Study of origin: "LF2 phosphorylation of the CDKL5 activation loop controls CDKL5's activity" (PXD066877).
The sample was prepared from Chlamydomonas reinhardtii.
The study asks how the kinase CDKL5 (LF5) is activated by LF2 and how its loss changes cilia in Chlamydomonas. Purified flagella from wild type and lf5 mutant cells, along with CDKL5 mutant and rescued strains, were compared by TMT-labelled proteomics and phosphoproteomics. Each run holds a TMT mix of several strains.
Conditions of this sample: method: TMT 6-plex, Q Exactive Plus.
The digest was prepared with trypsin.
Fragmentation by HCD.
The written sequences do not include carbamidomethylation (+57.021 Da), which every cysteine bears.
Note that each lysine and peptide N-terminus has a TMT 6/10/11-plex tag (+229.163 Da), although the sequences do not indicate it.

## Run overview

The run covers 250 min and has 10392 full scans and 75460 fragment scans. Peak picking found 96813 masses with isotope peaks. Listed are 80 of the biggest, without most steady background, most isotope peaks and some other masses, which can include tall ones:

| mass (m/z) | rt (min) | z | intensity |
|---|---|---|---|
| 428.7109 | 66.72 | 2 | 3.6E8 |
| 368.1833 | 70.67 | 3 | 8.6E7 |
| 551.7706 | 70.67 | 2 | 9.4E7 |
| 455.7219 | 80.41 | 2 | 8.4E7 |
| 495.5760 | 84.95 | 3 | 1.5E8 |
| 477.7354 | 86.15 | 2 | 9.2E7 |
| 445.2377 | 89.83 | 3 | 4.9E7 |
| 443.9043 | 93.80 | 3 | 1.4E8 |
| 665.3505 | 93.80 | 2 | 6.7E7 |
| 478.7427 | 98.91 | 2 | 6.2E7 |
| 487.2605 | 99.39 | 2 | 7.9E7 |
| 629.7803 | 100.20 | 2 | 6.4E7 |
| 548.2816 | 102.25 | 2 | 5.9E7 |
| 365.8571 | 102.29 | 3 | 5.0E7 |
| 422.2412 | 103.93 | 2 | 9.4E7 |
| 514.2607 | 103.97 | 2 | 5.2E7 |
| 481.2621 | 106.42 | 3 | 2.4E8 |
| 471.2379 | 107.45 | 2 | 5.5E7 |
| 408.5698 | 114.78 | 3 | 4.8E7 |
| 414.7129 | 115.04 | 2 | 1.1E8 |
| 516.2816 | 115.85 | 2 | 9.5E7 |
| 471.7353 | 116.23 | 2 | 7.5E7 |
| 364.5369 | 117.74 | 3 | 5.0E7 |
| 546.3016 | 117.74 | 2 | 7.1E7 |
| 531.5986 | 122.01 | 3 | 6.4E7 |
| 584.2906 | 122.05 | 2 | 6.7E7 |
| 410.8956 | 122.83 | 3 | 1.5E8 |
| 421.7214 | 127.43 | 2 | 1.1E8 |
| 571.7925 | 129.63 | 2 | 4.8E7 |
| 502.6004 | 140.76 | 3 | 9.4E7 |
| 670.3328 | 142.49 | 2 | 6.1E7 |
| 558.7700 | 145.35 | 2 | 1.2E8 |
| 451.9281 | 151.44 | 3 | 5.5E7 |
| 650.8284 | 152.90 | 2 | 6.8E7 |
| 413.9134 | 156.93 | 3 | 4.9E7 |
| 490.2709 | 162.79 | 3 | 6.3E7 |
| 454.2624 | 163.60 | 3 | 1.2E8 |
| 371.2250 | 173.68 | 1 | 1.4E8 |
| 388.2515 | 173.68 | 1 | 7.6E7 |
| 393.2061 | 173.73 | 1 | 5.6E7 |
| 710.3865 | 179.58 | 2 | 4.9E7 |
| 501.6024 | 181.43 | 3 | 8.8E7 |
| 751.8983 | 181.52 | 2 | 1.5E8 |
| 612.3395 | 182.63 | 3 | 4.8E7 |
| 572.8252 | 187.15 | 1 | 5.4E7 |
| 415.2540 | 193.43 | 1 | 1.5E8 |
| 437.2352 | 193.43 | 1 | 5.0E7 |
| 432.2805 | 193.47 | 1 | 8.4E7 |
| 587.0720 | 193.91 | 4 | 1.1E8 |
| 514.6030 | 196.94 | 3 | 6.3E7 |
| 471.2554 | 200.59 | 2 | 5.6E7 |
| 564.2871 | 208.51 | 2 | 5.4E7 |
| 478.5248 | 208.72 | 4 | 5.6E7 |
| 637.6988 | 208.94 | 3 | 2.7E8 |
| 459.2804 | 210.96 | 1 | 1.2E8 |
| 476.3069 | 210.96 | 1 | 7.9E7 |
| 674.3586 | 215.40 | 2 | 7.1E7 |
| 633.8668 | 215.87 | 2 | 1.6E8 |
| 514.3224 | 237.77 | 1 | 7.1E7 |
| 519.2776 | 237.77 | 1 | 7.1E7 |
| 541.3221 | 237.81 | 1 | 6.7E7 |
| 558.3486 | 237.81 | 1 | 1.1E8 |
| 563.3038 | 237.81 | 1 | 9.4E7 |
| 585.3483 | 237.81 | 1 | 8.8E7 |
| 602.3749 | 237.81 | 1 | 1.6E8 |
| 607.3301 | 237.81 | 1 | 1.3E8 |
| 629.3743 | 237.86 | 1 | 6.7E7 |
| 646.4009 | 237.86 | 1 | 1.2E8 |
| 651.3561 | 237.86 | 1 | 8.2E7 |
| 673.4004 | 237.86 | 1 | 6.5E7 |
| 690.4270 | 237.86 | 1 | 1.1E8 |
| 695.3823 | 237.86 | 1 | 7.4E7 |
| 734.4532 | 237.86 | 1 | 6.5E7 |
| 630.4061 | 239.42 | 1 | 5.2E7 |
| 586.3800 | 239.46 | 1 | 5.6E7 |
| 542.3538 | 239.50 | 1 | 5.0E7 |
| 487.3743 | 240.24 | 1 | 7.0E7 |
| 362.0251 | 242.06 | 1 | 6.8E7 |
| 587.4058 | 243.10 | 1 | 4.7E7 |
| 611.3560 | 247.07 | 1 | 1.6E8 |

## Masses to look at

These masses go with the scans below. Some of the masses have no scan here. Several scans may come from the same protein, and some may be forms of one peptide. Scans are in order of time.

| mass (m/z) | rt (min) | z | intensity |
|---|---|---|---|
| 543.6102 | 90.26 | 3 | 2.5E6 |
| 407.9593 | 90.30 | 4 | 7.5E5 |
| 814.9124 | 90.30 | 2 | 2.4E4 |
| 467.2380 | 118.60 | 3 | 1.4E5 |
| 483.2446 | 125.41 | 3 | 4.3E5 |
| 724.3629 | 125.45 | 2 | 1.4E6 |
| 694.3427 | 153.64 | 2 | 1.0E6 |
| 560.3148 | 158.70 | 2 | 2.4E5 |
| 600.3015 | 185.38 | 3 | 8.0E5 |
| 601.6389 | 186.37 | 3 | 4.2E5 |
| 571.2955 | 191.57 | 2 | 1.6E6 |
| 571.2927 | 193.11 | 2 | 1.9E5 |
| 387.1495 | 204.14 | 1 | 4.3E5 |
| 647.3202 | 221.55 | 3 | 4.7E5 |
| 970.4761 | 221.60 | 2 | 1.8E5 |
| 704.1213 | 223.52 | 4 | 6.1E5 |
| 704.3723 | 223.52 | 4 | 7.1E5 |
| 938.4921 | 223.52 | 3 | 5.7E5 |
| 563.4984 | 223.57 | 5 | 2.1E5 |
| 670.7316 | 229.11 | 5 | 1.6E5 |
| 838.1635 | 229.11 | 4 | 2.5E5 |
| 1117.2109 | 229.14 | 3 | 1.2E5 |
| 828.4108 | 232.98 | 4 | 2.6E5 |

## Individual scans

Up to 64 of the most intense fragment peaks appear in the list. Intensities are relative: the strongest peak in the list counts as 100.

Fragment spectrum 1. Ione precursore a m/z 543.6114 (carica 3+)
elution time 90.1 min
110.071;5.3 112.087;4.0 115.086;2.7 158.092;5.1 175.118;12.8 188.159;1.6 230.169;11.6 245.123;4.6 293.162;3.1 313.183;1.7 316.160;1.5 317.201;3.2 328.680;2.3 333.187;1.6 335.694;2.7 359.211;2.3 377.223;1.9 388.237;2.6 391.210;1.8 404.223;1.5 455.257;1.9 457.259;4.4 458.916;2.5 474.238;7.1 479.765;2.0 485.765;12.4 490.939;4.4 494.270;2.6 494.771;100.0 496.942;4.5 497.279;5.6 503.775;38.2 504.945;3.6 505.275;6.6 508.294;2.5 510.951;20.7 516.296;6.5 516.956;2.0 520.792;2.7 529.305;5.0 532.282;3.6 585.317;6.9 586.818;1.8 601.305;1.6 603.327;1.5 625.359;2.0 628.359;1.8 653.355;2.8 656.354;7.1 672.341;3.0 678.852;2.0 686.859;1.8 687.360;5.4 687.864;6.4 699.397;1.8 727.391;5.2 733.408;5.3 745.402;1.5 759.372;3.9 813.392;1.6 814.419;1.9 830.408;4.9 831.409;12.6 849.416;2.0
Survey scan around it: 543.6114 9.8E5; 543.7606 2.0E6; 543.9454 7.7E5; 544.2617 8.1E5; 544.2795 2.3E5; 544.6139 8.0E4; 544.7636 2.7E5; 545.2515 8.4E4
Ions assigned:
- y1, 175.118
- b2, 388.237
- b4, 516.296
- b5, 653.355
- b6 2+, 391.210
- y1-NH3, 158.092
- y5-H3PO4, 497.279
- y7-H2O, 830.408
- a5, 625.359
- p-H3PO4 3+, 510.951
- H immonium, 110.071
- R-NH3 immonium, 112.087
- whole tag, 230.169
Best hit: ASAGHQPRPVS(ph)GR
Confidence: firm, 99%
Next best: none

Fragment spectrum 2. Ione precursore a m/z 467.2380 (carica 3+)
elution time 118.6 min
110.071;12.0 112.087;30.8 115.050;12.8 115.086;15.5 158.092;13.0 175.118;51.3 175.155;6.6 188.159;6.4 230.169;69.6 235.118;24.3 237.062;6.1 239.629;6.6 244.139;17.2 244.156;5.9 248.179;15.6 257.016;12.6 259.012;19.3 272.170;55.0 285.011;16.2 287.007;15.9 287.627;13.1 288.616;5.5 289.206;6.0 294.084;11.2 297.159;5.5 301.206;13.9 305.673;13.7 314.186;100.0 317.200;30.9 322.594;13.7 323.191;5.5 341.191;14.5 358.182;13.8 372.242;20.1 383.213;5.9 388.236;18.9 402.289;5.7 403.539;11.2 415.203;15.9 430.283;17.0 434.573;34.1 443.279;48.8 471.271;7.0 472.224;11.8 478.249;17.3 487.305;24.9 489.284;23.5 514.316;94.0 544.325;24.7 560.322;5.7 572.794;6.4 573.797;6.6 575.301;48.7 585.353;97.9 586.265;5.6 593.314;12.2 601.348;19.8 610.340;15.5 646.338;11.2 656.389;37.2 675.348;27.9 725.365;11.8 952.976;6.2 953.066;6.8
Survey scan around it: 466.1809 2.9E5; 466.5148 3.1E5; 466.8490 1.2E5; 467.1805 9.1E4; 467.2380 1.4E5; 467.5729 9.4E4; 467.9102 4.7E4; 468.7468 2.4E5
Ions assigned:
- y1, 175.118
- y2, 272.170
- y4 2+, 288.616
- b1, 301.206
- b2, 372.242
- b3, 443.279
- b4, 514.316
- b5, 585.353
- b6, 656.389
- y1-NH3, 158.092
- y3-H3PO4, 341.191
- y4-H3PO4, 478.249
- y4-H3PO4 2+, 239.629
- y5-H3PO4, 575.301
- y6-H3PO4, 646.338
- p-H3PO4 3+, 434.573
- internal PH, 235.118
- H immonium, 110.071
- R-NH3 immonium, 112.087
- whole tag, 230.169
Best hit: AAAAAAAPHS(ph)PR
Confidence: firm, 99%
Next best: none

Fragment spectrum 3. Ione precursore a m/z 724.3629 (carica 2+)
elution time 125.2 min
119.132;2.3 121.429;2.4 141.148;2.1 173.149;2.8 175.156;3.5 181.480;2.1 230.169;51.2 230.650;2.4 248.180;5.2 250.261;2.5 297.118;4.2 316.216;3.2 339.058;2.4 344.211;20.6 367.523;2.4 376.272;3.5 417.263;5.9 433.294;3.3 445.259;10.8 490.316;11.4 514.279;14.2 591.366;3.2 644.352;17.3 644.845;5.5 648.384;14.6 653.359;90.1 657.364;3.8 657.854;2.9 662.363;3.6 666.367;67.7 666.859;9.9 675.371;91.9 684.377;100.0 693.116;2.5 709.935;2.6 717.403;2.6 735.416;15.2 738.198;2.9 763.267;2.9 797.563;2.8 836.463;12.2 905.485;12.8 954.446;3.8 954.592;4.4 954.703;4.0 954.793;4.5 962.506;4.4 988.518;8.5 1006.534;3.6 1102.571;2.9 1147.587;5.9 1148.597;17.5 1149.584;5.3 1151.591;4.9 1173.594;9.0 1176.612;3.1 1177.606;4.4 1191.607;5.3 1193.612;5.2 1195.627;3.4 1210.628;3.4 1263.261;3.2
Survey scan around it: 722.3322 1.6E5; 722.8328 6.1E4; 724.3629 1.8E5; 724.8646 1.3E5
Ions assigned:
- y1, 376.272
- y2, 433.294
- y3, 490.316
- y4, 591.366
- y5, 648.384
- y6, 735.416
- y7, 836.463
- b1, 344.211
- b2, 445.259
- y6-H2O, 717.403
- y8-H3PO4, 905.485
- y9-H3PO4, 1006.534
- b3-H3PO4, 514.279
- a1, 316.216
- a2, 417.263
- p-H3PO4 2+, 675.371
- whole tag, 230.169
Best hit: NTS(ph)TSGTGGK
Confidence: firm, 98%
Next best: none

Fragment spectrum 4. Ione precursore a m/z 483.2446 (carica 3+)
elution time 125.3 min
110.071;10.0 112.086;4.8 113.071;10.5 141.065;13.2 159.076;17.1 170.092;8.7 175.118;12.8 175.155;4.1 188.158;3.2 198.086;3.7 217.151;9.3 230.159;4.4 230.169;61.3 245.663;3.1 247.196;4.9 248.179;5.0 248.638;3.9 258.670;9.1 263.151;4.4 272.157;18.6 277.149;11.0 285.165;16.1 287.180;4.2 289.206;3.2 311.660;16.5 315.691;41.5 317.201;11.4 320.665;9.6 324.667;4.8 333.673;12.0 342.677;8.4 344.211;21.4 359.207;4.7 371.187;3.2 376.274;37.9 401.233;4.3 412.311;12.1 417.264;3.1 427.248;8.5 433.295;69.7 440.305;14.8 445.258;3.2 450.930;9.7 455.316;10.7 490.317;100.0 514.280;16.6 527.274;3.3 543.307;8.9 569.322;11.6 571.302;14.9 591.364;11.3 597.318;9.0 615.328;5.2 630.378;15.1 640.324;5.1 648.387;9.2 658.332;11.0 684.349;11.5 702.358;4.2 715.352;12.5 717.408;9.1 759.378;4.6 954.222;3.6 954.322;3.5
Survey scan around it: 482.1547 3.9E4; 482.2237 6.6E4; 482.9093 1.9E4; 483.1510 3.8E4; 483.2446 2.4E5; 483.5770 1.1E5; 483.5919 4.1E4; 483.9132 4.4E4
The same neutral mass as scan 3, at another charge and at about the same time. Shared peaks include that scan's b1, b2, y1, y2, y3, y4 and y5.
Ions assigned:
- y1, 376.274
- y2, 433.295
- y2 2+, 217.151
- y3, 490.317
- y3 2+, 245.663
- y4, 591.364
- y5, 648.387
- b1, 344.211
- b2, 445.258
- y4-H2O 2+, 287.180
- y5-H2O, 630.378
- y5-H2O 2+, 315.691
- y6-H2O, 717.408
- y6-H2O 2+, 359.207
- b2-H2O, 427.248
- b3-H3PO4, 514.280
- b4-H3PO4, 615.328
- b5-H3PO4, 702.358
- b6-H3PO4, 759.378
- a2, 417.264
- internal GT-H2O, 141.065
- internal GT, 159.076
- whole tag, 230.169
Best hit: NTS(ph)TSGTGGK
Confidence: tentative, 50%
Next best: NTSTS(ph)GTGGK (speculative, 35%); NTST(ph)SGTGGK (speculative, 10%)

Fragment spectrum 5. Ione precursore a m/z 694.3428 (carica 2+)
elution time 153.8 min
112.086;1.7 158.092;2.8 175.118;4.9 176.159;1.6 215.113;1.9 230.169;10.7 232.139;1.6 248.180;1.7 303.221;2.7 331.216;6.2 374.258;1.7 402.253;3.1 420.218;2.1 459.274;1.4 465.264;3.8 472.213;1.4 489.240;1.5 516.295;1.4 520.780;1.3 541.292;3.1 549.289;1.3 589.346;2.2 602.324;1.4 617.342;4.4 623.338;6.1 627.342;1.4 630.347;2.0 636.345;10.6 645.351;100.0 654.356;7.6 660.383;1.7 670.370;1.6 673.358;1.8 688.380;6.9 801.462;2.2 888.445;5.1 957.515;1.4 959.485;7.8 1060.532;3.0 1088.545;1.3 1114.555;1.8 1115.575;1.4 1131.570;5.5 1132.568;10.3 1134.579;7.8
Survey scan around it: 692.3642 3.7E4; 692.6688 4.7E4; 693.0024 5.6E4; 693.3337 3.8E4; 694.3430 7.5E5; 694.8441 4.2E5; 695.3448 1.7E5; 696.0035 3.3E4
Ions assigned:
- y1, 175.118
- y2, 232.139
- y4, 420.218
- b1, 331.216
- b2, 402.253
- b3, 459.274
- b4, 516.295
- b5, 617.342
- b6, 688.380
- b7, 801.462
- y1-NH3, 158.092
- y2-NH3, 215.113
- y5-H3PO4, 489.240
- y6-H3PO4, 602.324
- y7-H3PO4, 673.358
- y10-H3PO4, 888.445
- y11-H3PO4, 959.485
- b6-H2O, 670.370
- b9-H3PO4, 957.515
- b11-H3PO4, 1115.575
- a1, 303.221
- a2, 374.258
- a5, 589.346
- a6, 660.383
- p-H3PO4 2+, 645.351
- R-NH3 immonium, 112.086
- whole tag, 230.169
Best hit: TAGGTALS(ph)STGR
Confidence: good, 95%
Next best: none

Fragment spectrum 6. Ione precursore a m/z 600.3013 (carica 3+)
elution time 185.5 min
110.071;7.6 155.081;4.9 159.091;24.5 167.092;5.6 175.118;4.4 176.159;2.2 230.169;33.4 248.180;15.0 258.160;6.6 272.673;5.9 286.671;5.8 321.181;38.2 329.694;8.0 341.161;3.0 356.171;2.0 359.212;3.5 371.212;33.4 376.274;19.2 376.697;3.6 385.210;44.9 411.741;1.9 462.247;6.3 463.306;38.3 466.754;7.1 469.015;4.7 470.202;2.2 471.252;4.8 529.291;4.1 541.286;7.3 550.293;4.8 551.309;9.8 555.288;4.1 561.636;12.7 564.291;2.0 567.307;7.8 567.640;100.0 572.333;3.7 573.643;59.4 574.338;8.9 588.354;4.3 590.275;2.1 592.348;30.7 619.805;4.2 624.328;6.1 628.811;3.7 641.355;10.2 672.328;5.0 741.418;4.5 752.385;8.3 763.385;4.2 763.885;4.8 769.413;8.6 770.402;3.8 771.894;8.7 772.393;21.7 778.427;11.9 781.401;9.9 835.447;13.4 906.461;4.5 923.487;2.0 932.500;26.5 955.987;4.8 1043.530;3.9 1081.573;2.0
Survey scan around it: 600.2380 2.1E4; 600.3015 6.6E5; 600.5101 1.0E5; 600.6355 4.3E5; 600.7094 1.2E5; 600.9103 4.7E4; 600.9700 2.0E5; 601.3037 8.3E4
Ions assigned:
- y1, 376.274
- y2, 463.306
- y3, 592.348
- y4, 778.427
- y5, 835.447
- y6, 932.500
- y6 2+, 466.754
- b1, 359.212
- b2 2+, 258.160
- b3, 572.333
- b3 2+, 286.671
- y3-H2O, 574.338
- y7-NH3, 1043.530
- b4-H3PO4, 641.355
- b4-H3PO4 2+, 321.181
- b5-H3PO4, 769.413
- b5-H3PO4 2+, 385.210
- b7-H3PO4, 923.487
- b7-H3PO4 2+, 462.247
- b8-H3PO4 2+, 555.288
- b9-H3PO4 2+, 619.805
- p-H3PO4 3+, 567.640
- internal PG, 155.081
- internal PGW, 341.161
- internal PGWE, 470.202
- W immonium, 159.091
- whole tag, 230.169
Best hit: ERGS(ph)QPGWESK
Confidence: firm, 99%
Next best: none

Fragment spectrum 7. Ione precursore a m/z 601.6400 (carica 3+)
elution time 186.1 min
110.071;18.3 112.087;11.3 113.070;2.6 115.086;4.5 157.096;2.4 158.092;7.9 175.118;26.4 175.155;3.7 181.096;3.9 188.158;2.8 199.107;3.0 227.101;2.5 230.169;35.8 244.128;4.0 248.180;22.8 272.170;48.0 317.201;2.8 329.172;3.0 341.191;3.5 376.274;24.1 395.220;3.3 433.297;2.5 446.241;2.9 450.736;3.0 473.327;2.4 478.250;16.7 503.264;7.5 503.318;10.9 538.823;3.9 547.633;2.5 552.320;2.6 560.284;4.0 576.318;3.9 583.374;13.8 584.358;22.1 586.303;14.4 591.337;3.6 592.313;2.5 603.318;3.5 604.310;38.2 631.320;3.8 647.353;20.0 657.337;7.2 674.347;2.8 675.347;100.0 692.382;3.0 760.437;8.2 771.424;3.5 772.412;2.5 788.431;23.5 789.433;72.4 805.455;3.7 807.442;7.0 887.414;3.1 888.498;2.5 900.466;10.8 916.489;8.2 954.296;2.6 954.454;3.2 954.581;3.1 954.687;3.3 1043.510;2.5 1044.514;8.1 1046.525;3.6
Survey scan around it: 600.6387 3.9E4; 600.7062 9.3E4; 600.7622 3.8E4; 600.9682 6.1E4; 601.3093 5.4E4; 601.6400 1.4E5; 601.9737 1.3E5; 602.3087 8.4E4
Ions assigned:
- y1, 175.118
- y2, 272.170
- y7, 887.414
- b1, 317.201
- b2, 446.241
- b3, 503.264
- b4, 604.310
- b5, 675.347
- b6, 788.431
- b7, 916.489
- y1-NH3, 158.092
- y3-H3PO4, 341.191
- y4-H3PO4, 478.250
- y5-H3PO4, 591.337
- y6-H3PO4, 692.382
- y7-H3PO4, 789.433
- y7-H3PO4 2+, 395.220
- b4-H2O, 586.303
- b5-H2O, 657.337
- a4, 576.318
- a5, 647.353
- a6, 760.437
- a7, 888.498
- internal PT-H2O, 181.096
- internal PT, 199.107
- H immonium, 110.071
- R-NH3 immonium, 112.087
- whole tag, 230.169
Best hit: SEGTALQPTLHS(ph)PR
Confidence: firm, 99%
Next best: none

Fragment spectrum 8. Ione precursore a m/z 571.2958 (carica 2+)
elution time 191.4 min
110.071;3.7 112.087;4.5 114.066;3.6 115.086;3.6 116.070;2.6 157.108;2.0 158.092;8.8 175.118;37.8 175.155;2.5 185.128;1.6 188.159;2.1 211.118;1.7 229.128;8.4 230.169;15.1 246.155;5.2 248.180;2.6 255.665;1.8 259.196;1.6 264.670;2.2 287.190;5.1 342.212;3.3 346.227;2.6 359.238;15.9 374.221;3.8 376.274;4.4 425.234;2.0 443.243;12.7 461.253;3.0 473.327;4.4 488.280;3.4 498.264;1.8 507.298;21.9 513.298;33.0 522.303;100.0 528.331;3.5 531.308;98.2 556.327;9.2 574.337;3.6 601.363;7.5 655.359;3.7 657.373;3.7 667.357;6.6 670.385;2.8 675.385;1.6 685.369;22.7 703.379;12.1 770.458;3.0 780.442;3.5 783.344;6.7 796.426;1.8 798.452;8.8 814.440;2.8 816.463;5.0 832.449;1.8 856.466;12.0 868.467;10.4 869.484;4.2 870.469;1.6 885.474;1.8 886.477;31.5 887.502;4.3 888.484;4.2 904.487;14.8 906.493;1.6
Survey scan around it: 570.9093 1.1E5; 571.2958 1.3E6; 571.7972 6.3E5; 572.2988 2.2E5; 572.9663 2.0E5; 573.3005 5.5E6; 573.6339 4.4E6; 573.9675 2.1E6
Ions assigned:
- y1, 175.118
- y2, 246.155
- y3, 359.238
- y4, 488.280
- y5, 601.363
- b1, 287.190
- b2, 374.221
- b5, 783.344
- y1-H2O, 157.108
- y1-NH3, 158.092
- y2-NH3, 229.128
- y3-NH3, 342.212
- y6-H3PO4, 670.385
- b3-H3PO4, 443.243
- b4-H3PO4, 556.327
- b5-H3PO4, 685.369
- b6-H3PO4, 798.452
- b7-H3PO4, 869.484
- a1, 259.196
- a2, 346.227
- p-H3PO4 2+, 522.303
- internal LA, 185.128
- R-NH3 immonium, 112.087
- whole tag, 230.169
Best hit: GSS(ph)IELAR
Confidence: firm, 98%
Next best: none

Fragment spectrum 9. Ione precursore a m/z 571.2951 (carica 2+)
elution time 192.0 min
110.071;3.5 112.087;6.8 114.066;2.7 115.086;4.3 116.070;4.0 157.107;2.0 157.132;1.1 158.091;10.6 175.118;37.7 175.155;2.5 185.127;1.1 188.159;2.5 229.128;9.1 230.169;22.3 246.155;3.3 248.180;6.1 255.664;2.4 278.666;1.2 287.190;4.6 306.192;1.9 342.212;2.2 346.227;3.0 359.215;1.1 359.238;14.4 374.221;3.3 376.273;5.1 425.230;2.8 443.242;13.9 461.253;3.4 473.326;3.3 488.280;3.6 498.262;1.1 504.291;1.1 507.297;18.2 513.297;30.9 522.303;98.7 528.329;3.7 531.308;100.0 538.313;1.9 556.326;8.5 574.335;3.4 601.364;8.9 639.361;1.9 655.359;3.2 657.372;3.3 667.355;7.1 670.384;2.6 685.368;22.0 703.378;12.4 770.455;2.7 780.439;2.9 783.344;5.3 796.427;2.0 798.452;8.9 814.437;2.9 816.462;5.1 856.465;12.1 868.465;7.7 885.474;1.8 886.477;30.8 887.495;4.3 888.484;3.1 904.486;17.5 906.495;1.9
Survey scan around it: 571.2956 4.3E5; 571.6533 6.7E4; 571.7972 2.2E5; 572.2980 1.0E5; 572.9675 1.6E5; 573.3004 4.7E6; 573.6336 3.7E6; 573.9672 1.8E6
The same precursor as scan 8. The peaks in common include scan 8's b1, b2, b5, y1, y2, y3, y4 and y5.
Ions assigned:
- y1, 175.118
- y2, 246.155
- y3, 359.238
- y4, 488.280
- y5, 601.364
- b1, 287.190
- b2, 374.221
- b5, 783.344
- y1-H2O, 157.107
- y1-NH3, 158.091
- y2-NH3, 229.128
- y3-NH3, 342.212
- y6-H3PO4, 670.384
- b3-H3PO4, 443.242
- b4-H3PO4, 556.326
- b5-H3PO4, 685.368
- b6-H3PO4, 798.452
- a2, 346.227
- p-H3PO4 2+, 522.303
- internal LA-CO, 157.132
- internal LA, 185.127
- R-NH3 immonium, 112.087
- whole tag, 230.169
Best hit: GSS(ph)IELAR
Confidence: firm, 99%
Next best: none

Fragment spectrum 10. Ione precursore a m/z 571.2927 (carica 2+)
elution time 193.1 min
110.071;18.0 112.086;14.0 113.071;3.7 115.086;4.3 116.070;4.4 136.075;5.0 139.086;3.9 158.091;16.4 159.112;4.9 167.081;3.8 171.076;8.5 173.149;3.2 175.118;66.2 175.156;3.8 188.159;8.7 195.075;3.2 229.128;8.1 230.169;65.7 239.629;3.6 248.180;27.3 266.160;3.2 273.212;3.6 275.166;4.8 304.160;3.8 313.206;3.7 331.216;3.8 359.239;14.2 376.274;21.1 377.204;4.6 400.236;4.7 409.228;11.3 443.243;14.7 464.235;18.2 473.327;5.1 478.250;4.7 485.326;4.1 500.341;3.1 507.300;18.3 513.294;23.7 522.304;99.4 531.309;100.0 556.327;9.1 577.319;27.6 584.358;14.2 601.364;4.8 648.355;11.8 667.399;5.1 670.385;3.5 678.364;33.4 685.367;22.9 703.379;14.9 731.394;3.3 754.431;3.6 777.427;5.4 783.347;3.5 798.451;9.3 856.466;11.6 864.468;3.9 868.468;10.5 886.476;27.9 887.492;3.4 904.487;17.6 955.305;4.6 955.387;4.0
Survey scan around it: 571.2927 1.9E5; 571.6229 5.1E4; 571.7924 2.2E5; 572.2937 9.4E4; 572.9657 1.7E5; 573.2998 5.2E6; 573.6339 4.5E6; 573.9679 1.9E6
The same precursor as scan 9. Recurring here: scan 9's b5, y1, y3 and y5.
Ions assigned:
- y1, 175.118
- y3, 359.239
- y5, 601.364
- b5, 783.347
- y1-NH3, 158.091
- y2-NH3, 229.128
- y6-H3PO4, 670.385
- b3-H3PO4, 443.243
- b4-H3PO4, 556.327
- b5-H3PO4, 685.367
- b6-H3PO4, 798.451
- p-H3PO4 2+, 522.304
- R-NH3 immonium, 112.086
- whole tag, 230.169
Best hit: GSS(ph)IELAR
Confidence: fair, 80%
Next best: GS(ph)SIELAR (speculative, 15%)

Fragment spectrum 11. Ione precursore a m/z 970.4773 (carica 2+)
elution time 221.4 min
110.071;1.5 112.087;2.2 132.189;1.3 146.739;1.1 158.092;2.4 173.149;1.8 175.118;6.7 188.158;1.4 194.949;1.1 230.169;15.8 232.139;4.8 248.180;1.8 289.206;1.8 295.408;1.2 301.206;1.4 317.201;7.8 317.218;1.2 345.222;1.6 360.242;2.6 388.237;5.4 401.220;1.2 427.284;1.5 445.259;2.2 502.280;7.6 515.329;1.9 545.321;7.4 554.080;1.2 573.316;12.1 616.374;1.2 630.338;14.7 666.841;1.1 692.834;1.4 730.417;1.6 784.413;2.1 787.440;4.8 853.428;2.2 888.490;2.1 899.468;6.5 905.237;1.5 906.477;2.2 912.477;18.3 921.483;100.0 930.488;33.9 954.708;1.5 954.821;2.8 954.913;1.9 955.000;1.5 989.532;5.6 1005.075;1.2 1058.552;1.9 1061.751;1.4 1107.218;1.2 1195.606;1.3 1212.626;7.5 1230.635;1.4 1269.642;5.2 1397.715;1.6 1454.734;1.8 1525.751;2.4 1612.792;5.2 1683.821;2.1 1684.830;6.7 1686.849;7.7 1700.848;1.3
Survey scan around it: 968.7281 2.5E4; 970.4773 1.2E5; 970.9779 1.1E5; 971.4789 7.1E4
Ions assigned:
- y1, 175.118
- y2, 232.139
- y3, 345.222
- y5, 515.329
- y6, 616.374
- y8, 730.417
- y9, 787.440
- y10, 888.490
- y11, 989.532
- b1, 317.201
- b2, 388.237
- b3, 445.259
- b4, 502.280
- b5, 573.316
- b6, 630.338
- b8, 784.413
- y1-NH3, 158.092
- y12-H3PO4, 1058.552
- y14-H3PO4, 1212.626
- y15-H3PO4, 1269.642
- y17-H3PO4, 1397.715
- y18-H3PO4, 1454.734
- b9-H3PO4, 853.428
- a1, 289.206
- a2, 360.242
- a5, 545.321
- p-H3PO4 2+, 921.483
- R-NH3 immonium, 112.087
- whole tag, 230.169
Best hit: SAGGAGPGS(ph)TTGGGTGLLGR
Confidence: firm, 98%
Next best: none

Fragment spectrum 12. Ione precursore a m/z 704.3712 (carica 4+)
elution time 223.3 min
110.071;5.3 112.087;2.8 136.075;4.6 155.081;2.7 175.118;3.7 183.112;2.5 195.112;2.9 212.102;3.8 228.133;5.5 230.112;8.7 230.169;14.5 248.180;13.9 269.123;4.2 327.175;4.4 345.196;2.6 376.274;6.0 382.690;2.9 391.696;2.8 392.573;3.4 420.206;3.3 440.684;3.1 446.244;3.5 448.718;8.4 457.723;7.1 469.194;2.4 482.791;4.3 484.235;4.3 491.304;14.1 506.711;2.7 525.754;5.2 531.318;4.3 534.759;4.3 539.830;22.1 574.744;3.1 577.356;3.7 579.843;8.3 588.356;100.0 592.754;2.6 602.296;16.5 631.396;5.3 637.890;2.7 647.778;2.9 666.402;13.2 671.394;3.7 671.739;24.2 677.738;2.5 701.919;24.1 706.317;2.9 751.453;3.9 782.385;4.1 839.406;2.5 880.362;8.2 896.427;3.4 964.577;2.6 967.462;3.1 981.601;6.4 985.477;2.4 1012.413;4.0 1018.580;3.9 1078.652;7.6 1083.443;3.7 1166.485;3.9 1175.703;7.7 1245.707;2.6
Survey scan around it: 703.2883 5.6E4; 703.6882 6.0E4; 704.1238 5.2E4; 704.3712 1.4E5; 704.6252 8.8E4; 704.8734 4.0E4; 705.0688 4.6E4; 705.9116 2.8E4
Ions assigned:
- y1, 376.274
- y4, 631.396
- y7, 981.601
- y7 2+, 491.304
- y8, 1078.652
- y8 2+, 539.830
- y9, 1175.703
- y9 2+, 588.356
- y9 3+, 392.573
- y10 2+, 637.890
- y11 2+, 666.402
- y12 2+, 701.919
- y13 2+, 751.453
- b1, 345.196
- b2, 446.244
- b8, 1012.413
- b9, 1083.443
- y7-NH3, 964.577
- y7-NH3 2+, 482.791
- y8-NH3 2+, 531.318
- y9-NH3 2+, 579.843
- b4-H3PO4, 602.296
- b6-H2O, 880.362
- b9-H3PO4, 985.477
- b10-H2O, 1166.485
- internal PP, 195.112
- internal TQ-H2O, 212.102
- internal QV, 228.133
- internal TQ, 230.112
- R-NH3 immonium, 112.087
- whole tag, 230.169
Best hit: DTSS(ph)PTGGATQVAGVPPPPRPTGK isolated at M+1
Confidence: fair, 70%
Next best: DTS(ph)SPTGGATQVAGVPPPPRPTGK isolated at M+1 (speculative, 25%)

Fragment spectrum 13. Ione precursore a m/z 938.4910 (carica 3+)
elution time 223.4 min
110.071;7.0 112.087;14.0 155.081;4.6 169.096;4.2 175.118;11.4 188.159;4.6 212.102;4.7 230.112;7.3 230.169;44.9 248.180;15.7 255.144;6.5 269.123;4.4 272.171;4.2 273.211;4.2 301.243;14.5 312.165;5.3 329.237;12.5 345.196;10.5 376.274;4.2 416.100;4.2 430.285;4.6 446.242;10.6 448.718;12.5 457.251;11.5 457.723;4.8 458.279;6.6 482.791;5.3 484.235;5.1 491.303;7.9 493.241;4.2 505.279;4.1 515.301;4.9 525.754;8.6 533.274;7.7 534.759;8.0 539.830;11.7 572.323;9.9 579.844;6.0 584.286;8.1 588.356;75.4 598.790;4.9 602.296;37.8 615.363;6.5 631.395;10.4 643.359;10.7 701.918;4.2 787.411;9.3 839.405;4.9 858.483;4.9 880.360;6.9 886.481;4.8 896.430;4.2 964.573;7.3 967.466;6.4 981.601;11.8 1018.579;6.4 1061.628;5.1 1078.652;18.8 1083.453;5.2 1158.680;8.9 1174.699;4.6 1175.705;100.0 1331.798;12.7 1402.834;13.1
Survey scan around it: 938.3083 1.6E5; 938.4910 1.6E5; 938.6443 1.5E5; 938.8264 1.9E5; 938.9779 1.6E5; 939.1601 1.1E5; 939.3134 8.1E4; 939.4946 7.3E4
Ions assigned:
- y1, 376.274
- y4, 631.395
- y7, 981.601
- y7 2+, 491.303
- y8, 1078.652
- y8 2+, 539.830
- y9, 1175.705
- y9 2+, 588.356
- y11, 1331.798
- y12, 1402.834
- y12 2+, 701.918
- b1, 345.196
- b2, 446.242
- b3, 533.274
- b9, 1083.453
- y7-NH3, 964.573
- y7-NH3 2+, 482.791
- y8-NH3, 1061.628
- y9-NH3, 1158.680
- y9-NH3 2+, 579.844
- b4-H3PO4, 602.296
- b6-H2O, 880.360
- a3, 505.279
- internal TQ-H2O, 212.102
- internal TQ, 230.112
- R-NH3 immonium, 112.087
- whole tag, 230.169
Best hit: DTSS(ph)PTGGATQVAGVPPPPRPTGK
Confidence: good, 95%
Next best: none

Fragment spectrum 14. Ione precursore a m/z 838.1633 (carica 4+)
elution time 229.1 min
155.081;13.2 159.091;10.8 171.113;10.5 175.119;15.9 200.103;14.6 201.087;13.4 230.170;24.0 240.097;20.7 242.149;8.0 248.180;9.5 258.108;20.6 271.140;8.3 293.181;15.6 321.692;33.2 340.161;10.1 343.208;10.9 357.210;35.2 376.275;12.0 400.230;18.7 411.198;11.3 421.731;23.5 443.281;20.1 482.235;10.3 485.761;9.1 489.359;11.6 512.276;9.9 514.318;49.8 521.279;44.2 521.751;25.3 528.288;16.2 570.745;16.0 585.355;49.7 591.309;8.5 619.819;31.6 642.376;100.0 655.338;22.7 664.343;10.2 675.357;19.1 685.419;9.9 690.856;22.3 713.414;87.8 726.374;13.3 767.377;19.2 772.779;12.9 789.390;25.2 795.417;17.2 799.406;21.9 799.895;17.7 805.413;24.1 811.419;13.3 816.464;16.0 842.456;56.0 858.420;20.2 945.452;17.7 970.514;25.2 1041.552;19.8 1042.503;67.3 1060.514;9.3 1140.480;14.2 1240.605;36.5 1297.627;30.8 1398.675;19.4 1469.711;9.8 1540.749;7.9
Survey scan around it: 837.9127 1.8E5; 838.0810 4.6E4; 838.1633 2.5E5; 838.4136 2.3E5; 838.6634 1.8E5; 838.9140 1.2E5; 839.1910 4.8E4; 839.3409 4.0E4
Ions assigned:
- y1, 175.119
- y3, 343.208
- y4, 400.230
- y6, 528.288
- y7, 675.357
- y12, 1140.480
- y12 2+, 570.745
- b3, 443.281
- b4, 514.318
- b5, 585.355
- b6, 642.376
- b7, 713.414
- b8, 842.456
- b9, 970.514
- b10, 1041.552
- y10-H3PO4, 858.420
- y11-H3PO4, 945.452
- y12-H3PO4, 1042.503
- y12-H3PO4 2+, 521.751
- y14-H3PO4, 1240.605
- y15-H3PO4, 1297.627
- y16-H3PO4, 1398.675
- y17-H3PO4, 1469.711
- y18-H3PO4, 1540.749
- a7, 685.419
- internal GP, 155.081
- internal GL, 171.113
- internal QA, 200.103
- internal AE, 201.087
- internal EQ-H2O, 240.097
- internal AGL, 242.149
- internal EQ, 258.108
- internal AAAG, 271.140
- internal LAAT, 357.210
- whole tag, 230.170
Best hit: AAAAAGAEQAGTGAAAAGLAATGPTPSGGS(ph)FGAGPAR isolated at M+1
Confidence: good, 95%
Next best: none

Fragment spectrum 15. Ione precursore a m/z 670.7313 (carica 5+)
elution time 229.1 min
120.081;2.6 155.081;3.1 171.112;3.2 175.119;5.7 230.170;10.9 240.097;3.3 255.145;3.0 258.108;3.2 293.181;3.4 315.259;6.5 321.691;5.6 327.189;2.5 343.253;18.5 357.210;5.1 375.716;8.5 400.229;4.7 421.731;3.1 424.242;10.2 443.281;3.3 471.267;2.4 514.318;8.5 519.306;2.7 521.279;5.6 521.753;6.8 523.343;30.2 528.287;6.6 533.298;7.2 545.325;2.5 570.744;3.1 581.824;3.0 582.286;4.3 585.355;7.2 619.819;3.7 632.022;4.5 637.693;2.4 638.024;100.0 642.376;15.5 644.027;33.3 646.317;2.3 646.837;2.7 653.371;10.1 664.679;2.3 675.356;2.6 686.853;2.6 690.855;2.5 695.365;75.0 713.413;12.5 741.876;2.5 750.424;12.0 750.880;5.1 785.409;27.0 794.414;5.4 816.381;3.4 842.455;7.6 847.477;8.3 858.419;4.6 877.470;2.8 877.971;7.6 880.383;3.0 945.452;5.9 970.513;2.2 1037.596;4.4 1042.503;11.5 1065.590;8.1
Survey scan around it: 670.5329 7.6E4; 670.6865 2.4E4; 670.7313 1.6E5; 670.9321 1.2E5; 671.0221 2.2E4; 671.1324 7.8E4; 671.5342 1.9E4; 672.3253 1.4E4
Ions assigned:
- y1, 175.119
- y4, 400.229
- y5, 471.267
- y6, 528.287
- y7, 675.356
- y12 2+, 570.744
- b3, 443.281
- b4, 514.318
- b5, 585.355
- b6, 642.376
- b7, 713.413
- b8, 842.455
- b9, 970.513
- y10-H3PO4, 858.419
- y11-H3PO4, 945.452
- y12-H3PO4, 1042.503
- y12-H3PO4 2+, 521.753
- F immonium, 120.081
- whole tag, 230.170
Best hit: AAAAAGAEQAGTGAAAAGLAATGPTPSGGS(ph)FGAGPAR isolated at M+1
Confidence: fair, 75%
Next best: AAAAAGAEQAGTGAAAAGLAATGPTPS(ph)GGSFGAGPAR isolated at M+1 (speculative, 15%)

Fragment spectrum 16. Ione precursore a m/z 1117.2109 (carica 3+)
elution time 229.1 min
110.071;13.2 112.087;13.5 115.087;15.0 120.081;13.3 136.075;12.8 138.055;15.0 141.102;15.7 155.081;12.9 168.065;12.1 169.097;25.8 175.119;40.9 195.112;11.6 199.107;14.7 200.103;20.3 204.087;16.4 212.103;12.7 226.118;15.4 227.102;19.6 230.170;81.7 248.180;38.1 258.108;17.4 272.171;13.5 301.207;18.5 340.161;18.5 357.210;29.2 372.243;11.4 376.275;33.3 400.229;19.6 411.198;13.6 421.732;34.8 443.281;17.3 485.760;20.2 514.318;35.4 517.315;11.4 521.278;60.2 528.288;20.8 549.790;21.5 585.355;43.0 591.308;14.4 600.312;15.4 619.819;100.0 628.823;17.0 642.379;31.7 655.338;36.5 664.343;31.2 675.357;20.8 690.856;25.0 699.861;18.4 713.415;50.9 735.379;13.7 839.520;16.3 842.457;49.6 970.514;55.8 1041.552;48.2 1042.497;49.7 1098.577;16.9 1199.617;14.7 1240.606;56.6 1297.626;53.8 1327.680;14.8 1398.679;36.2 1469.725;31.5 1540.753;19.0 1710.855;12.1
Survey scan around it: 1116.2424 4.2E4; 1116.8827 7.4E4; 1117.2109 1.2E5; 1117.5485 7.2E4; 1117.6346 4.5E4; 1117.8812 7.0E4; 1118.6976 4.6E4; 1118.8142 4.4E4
Ions assigned:
- y1, 175.119
- y4, 400.229
- y6, 528.288
- y7, 675.357
- b1, 301.207
- b2, 372.243
- b3, 443.281
- b4, 514.318
- b5, 585.355
- b6, 642.379
- b7, 713.415
- b8, 842.457
- b9, 970.514
- b10, 1041.552
- b11, 1098.577
- b12, 1199.617
- b14, 1327.680
- y12-H3PO4, 1042.497
- y14-H3PO4, 1240.606
- y15-H3PO4, 1297.626
- y16-H3PO4, 1398.679
- y18-H3PO4, 1540.753
- y20-H3PO4, 1710.855
- internal PA-CO, 141.102
- internal GP, 155.081
- internal PA, 169.097
- internal PT, 199.107
- internal QA, 200.103
- internal AGP, 226.118
- internal EQ, 258.108
- internal LAAT, 357.210
- R-NH3 immonium, 112.087
- F immonium, 120.081
- whole tag, 230.170
Best hit: AAAAAGAEQAGTGAAAAGLAATGPTPS(ph)GGSFGAGPAR isolated at M+1
Confidence: tentative, 45%
Next best: AAAAAGAEQAGTGAAAAGLAATGPTPSGGS(ph)FGAGPAR isolated at M+1 (tentative, 45%); AAAAAGAEQAGTGAAAAGLAATGPT(ph)PSGGSFGAGPAR isolated at M+1 (speculative, 5%)

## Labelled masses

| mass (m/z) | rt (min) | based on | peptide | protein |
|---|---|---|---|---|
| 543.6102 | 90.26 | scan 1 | ASAGHQPRPVS(ph)GR | dual-specificity kinase (A0A2K3E3Q1) |
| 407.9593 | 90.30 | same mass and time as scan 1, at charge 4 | ASAGHQPRPVS(ph)GR | dual-specificity kinase (A0A2K3E3Q1) |
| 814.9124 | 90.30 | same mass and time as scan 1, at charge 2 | ASAGHQPRPVS(ph)GR | dual-specificity kinase (A0A2K3E3Q1) |
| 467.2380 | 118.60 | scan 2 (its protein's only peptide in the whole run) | AAAAAAAPHS(ph)PR | Uncharacterized protein (A0A2K3D799) (rests on one peptide) |
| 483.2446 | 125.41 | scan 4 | NTS(ph)TSGTGGK (site uncertain) | Uncharacterized protein (A0A2K3DKC5) |
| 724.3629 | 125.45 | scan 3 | NTS(ph)TSGTGGK | Uncharacterized protein (A0A2K3DKC5) |
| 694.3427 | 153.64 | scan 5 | TAGGTALS(ph)STGR | Uncharacterized protein (A0A2K3CY58) |
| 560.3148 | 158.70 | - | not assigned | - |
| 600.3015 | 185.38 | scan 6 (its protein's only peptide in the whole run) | ERGS(ph)QPGWESK | Ribonucleoside-diphosphate reductase (A8JDR3) (rests on one peptide) |
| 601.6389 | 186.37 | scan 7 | SEGTALQPTLHS(ph)PR | dual-specificity kinase (A0A2K3E3Q1) |
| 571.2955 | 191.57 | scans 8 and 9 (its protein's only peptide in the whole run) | GSS(ph)IELAR | Calcium-dependent protein kinase (A8HSJ3) (rests on one peptide) |
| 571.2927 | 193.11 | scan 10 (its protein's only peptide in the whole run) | GSS(ph)IELAR (site uncertain) | Calcium-dependent protein kinase (A8HSJ3) (rests on one peptide) |
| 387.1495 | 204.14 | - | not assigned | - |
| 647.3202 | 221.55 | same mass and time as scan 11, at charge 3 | SAGGAGPGS(ph)TTGGGTGLLGR | Uncharacterized protein (A0A2K3CY58) |
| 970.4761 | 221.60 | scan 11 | SAGGAGPGS(ph)TTGGGTGLLGR | Uncharacterized protein (A0A2K3CY58) |
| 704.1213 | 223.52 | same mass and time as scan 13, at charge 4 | DTSS(ph)PTGGATQVAGVPPPPRPTGK | Uncharacterized protein (A0A2K3DKC5) |
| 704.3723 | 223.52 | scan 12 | DTSS(ph)PTGGATQVAGVPPPPRPTGK isolated at M+1 (site uncertain) | Uncharacterized protein (A0A2K3DKC5) |
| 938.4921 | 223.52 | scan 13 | DTSS(ph)PTGGATQVAGVPPPPRPTGK | Uncharacterized protein (A0A2K3DKC5) |
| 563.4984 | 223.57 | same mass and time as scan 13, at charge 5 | DTSS(ph)PTGGATQVAGVPPPPRPTGK | Uncharacterized protein (A0A2K3DKC5) |
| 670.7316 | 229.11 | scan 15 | AAAAAGAEQAGTGAAAAGLAATGPTPSGGS(ph)FGAGPAR isolated at M+1 (site uncertain) | Uncharacterized protein (A0A2K3DKC5) |
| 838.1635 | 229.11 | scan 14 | AAAAAGAEQAGTGAAAAGLAATGPTPSGGS(ph)FGAGPAR isolated at M+1 | Uncharacterized protein (A0A2K3DKC5) |
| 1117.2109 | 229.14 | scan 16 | AAAAAGAEQAGTGAAAAGLAATGPTPS(ph)GGSFGAGPAR isolated at M+1 (site uncertain) | Uncharacterized protein (A0A2K3DKC5) |
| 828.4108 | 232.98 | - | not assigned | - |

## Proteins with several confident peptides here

- Scans 1 and 7: 2 peptides of dual-specificity kinase (CHLRE_02g146500v5, A0A2K3E3Q1). These scans cover residues 946-958 and 1047-1060 of its 1239 residues.
- Scans 3, 4, 12, 13, 14, 15 and 16: 3 peptides of Uncharacterized protein (CHLRE_07g338200v5, A0A2K3DKC5). These scans cover residues 41-64, 334-370 and 430-439 of its 461 residues.
- Scans 5 and 11: 2 peptides of Uncharacterized protein (CHLRE_14g623350v5, A0A2K3CY58). These scans cover residues 18-29 and 427-446 of its 536 residues.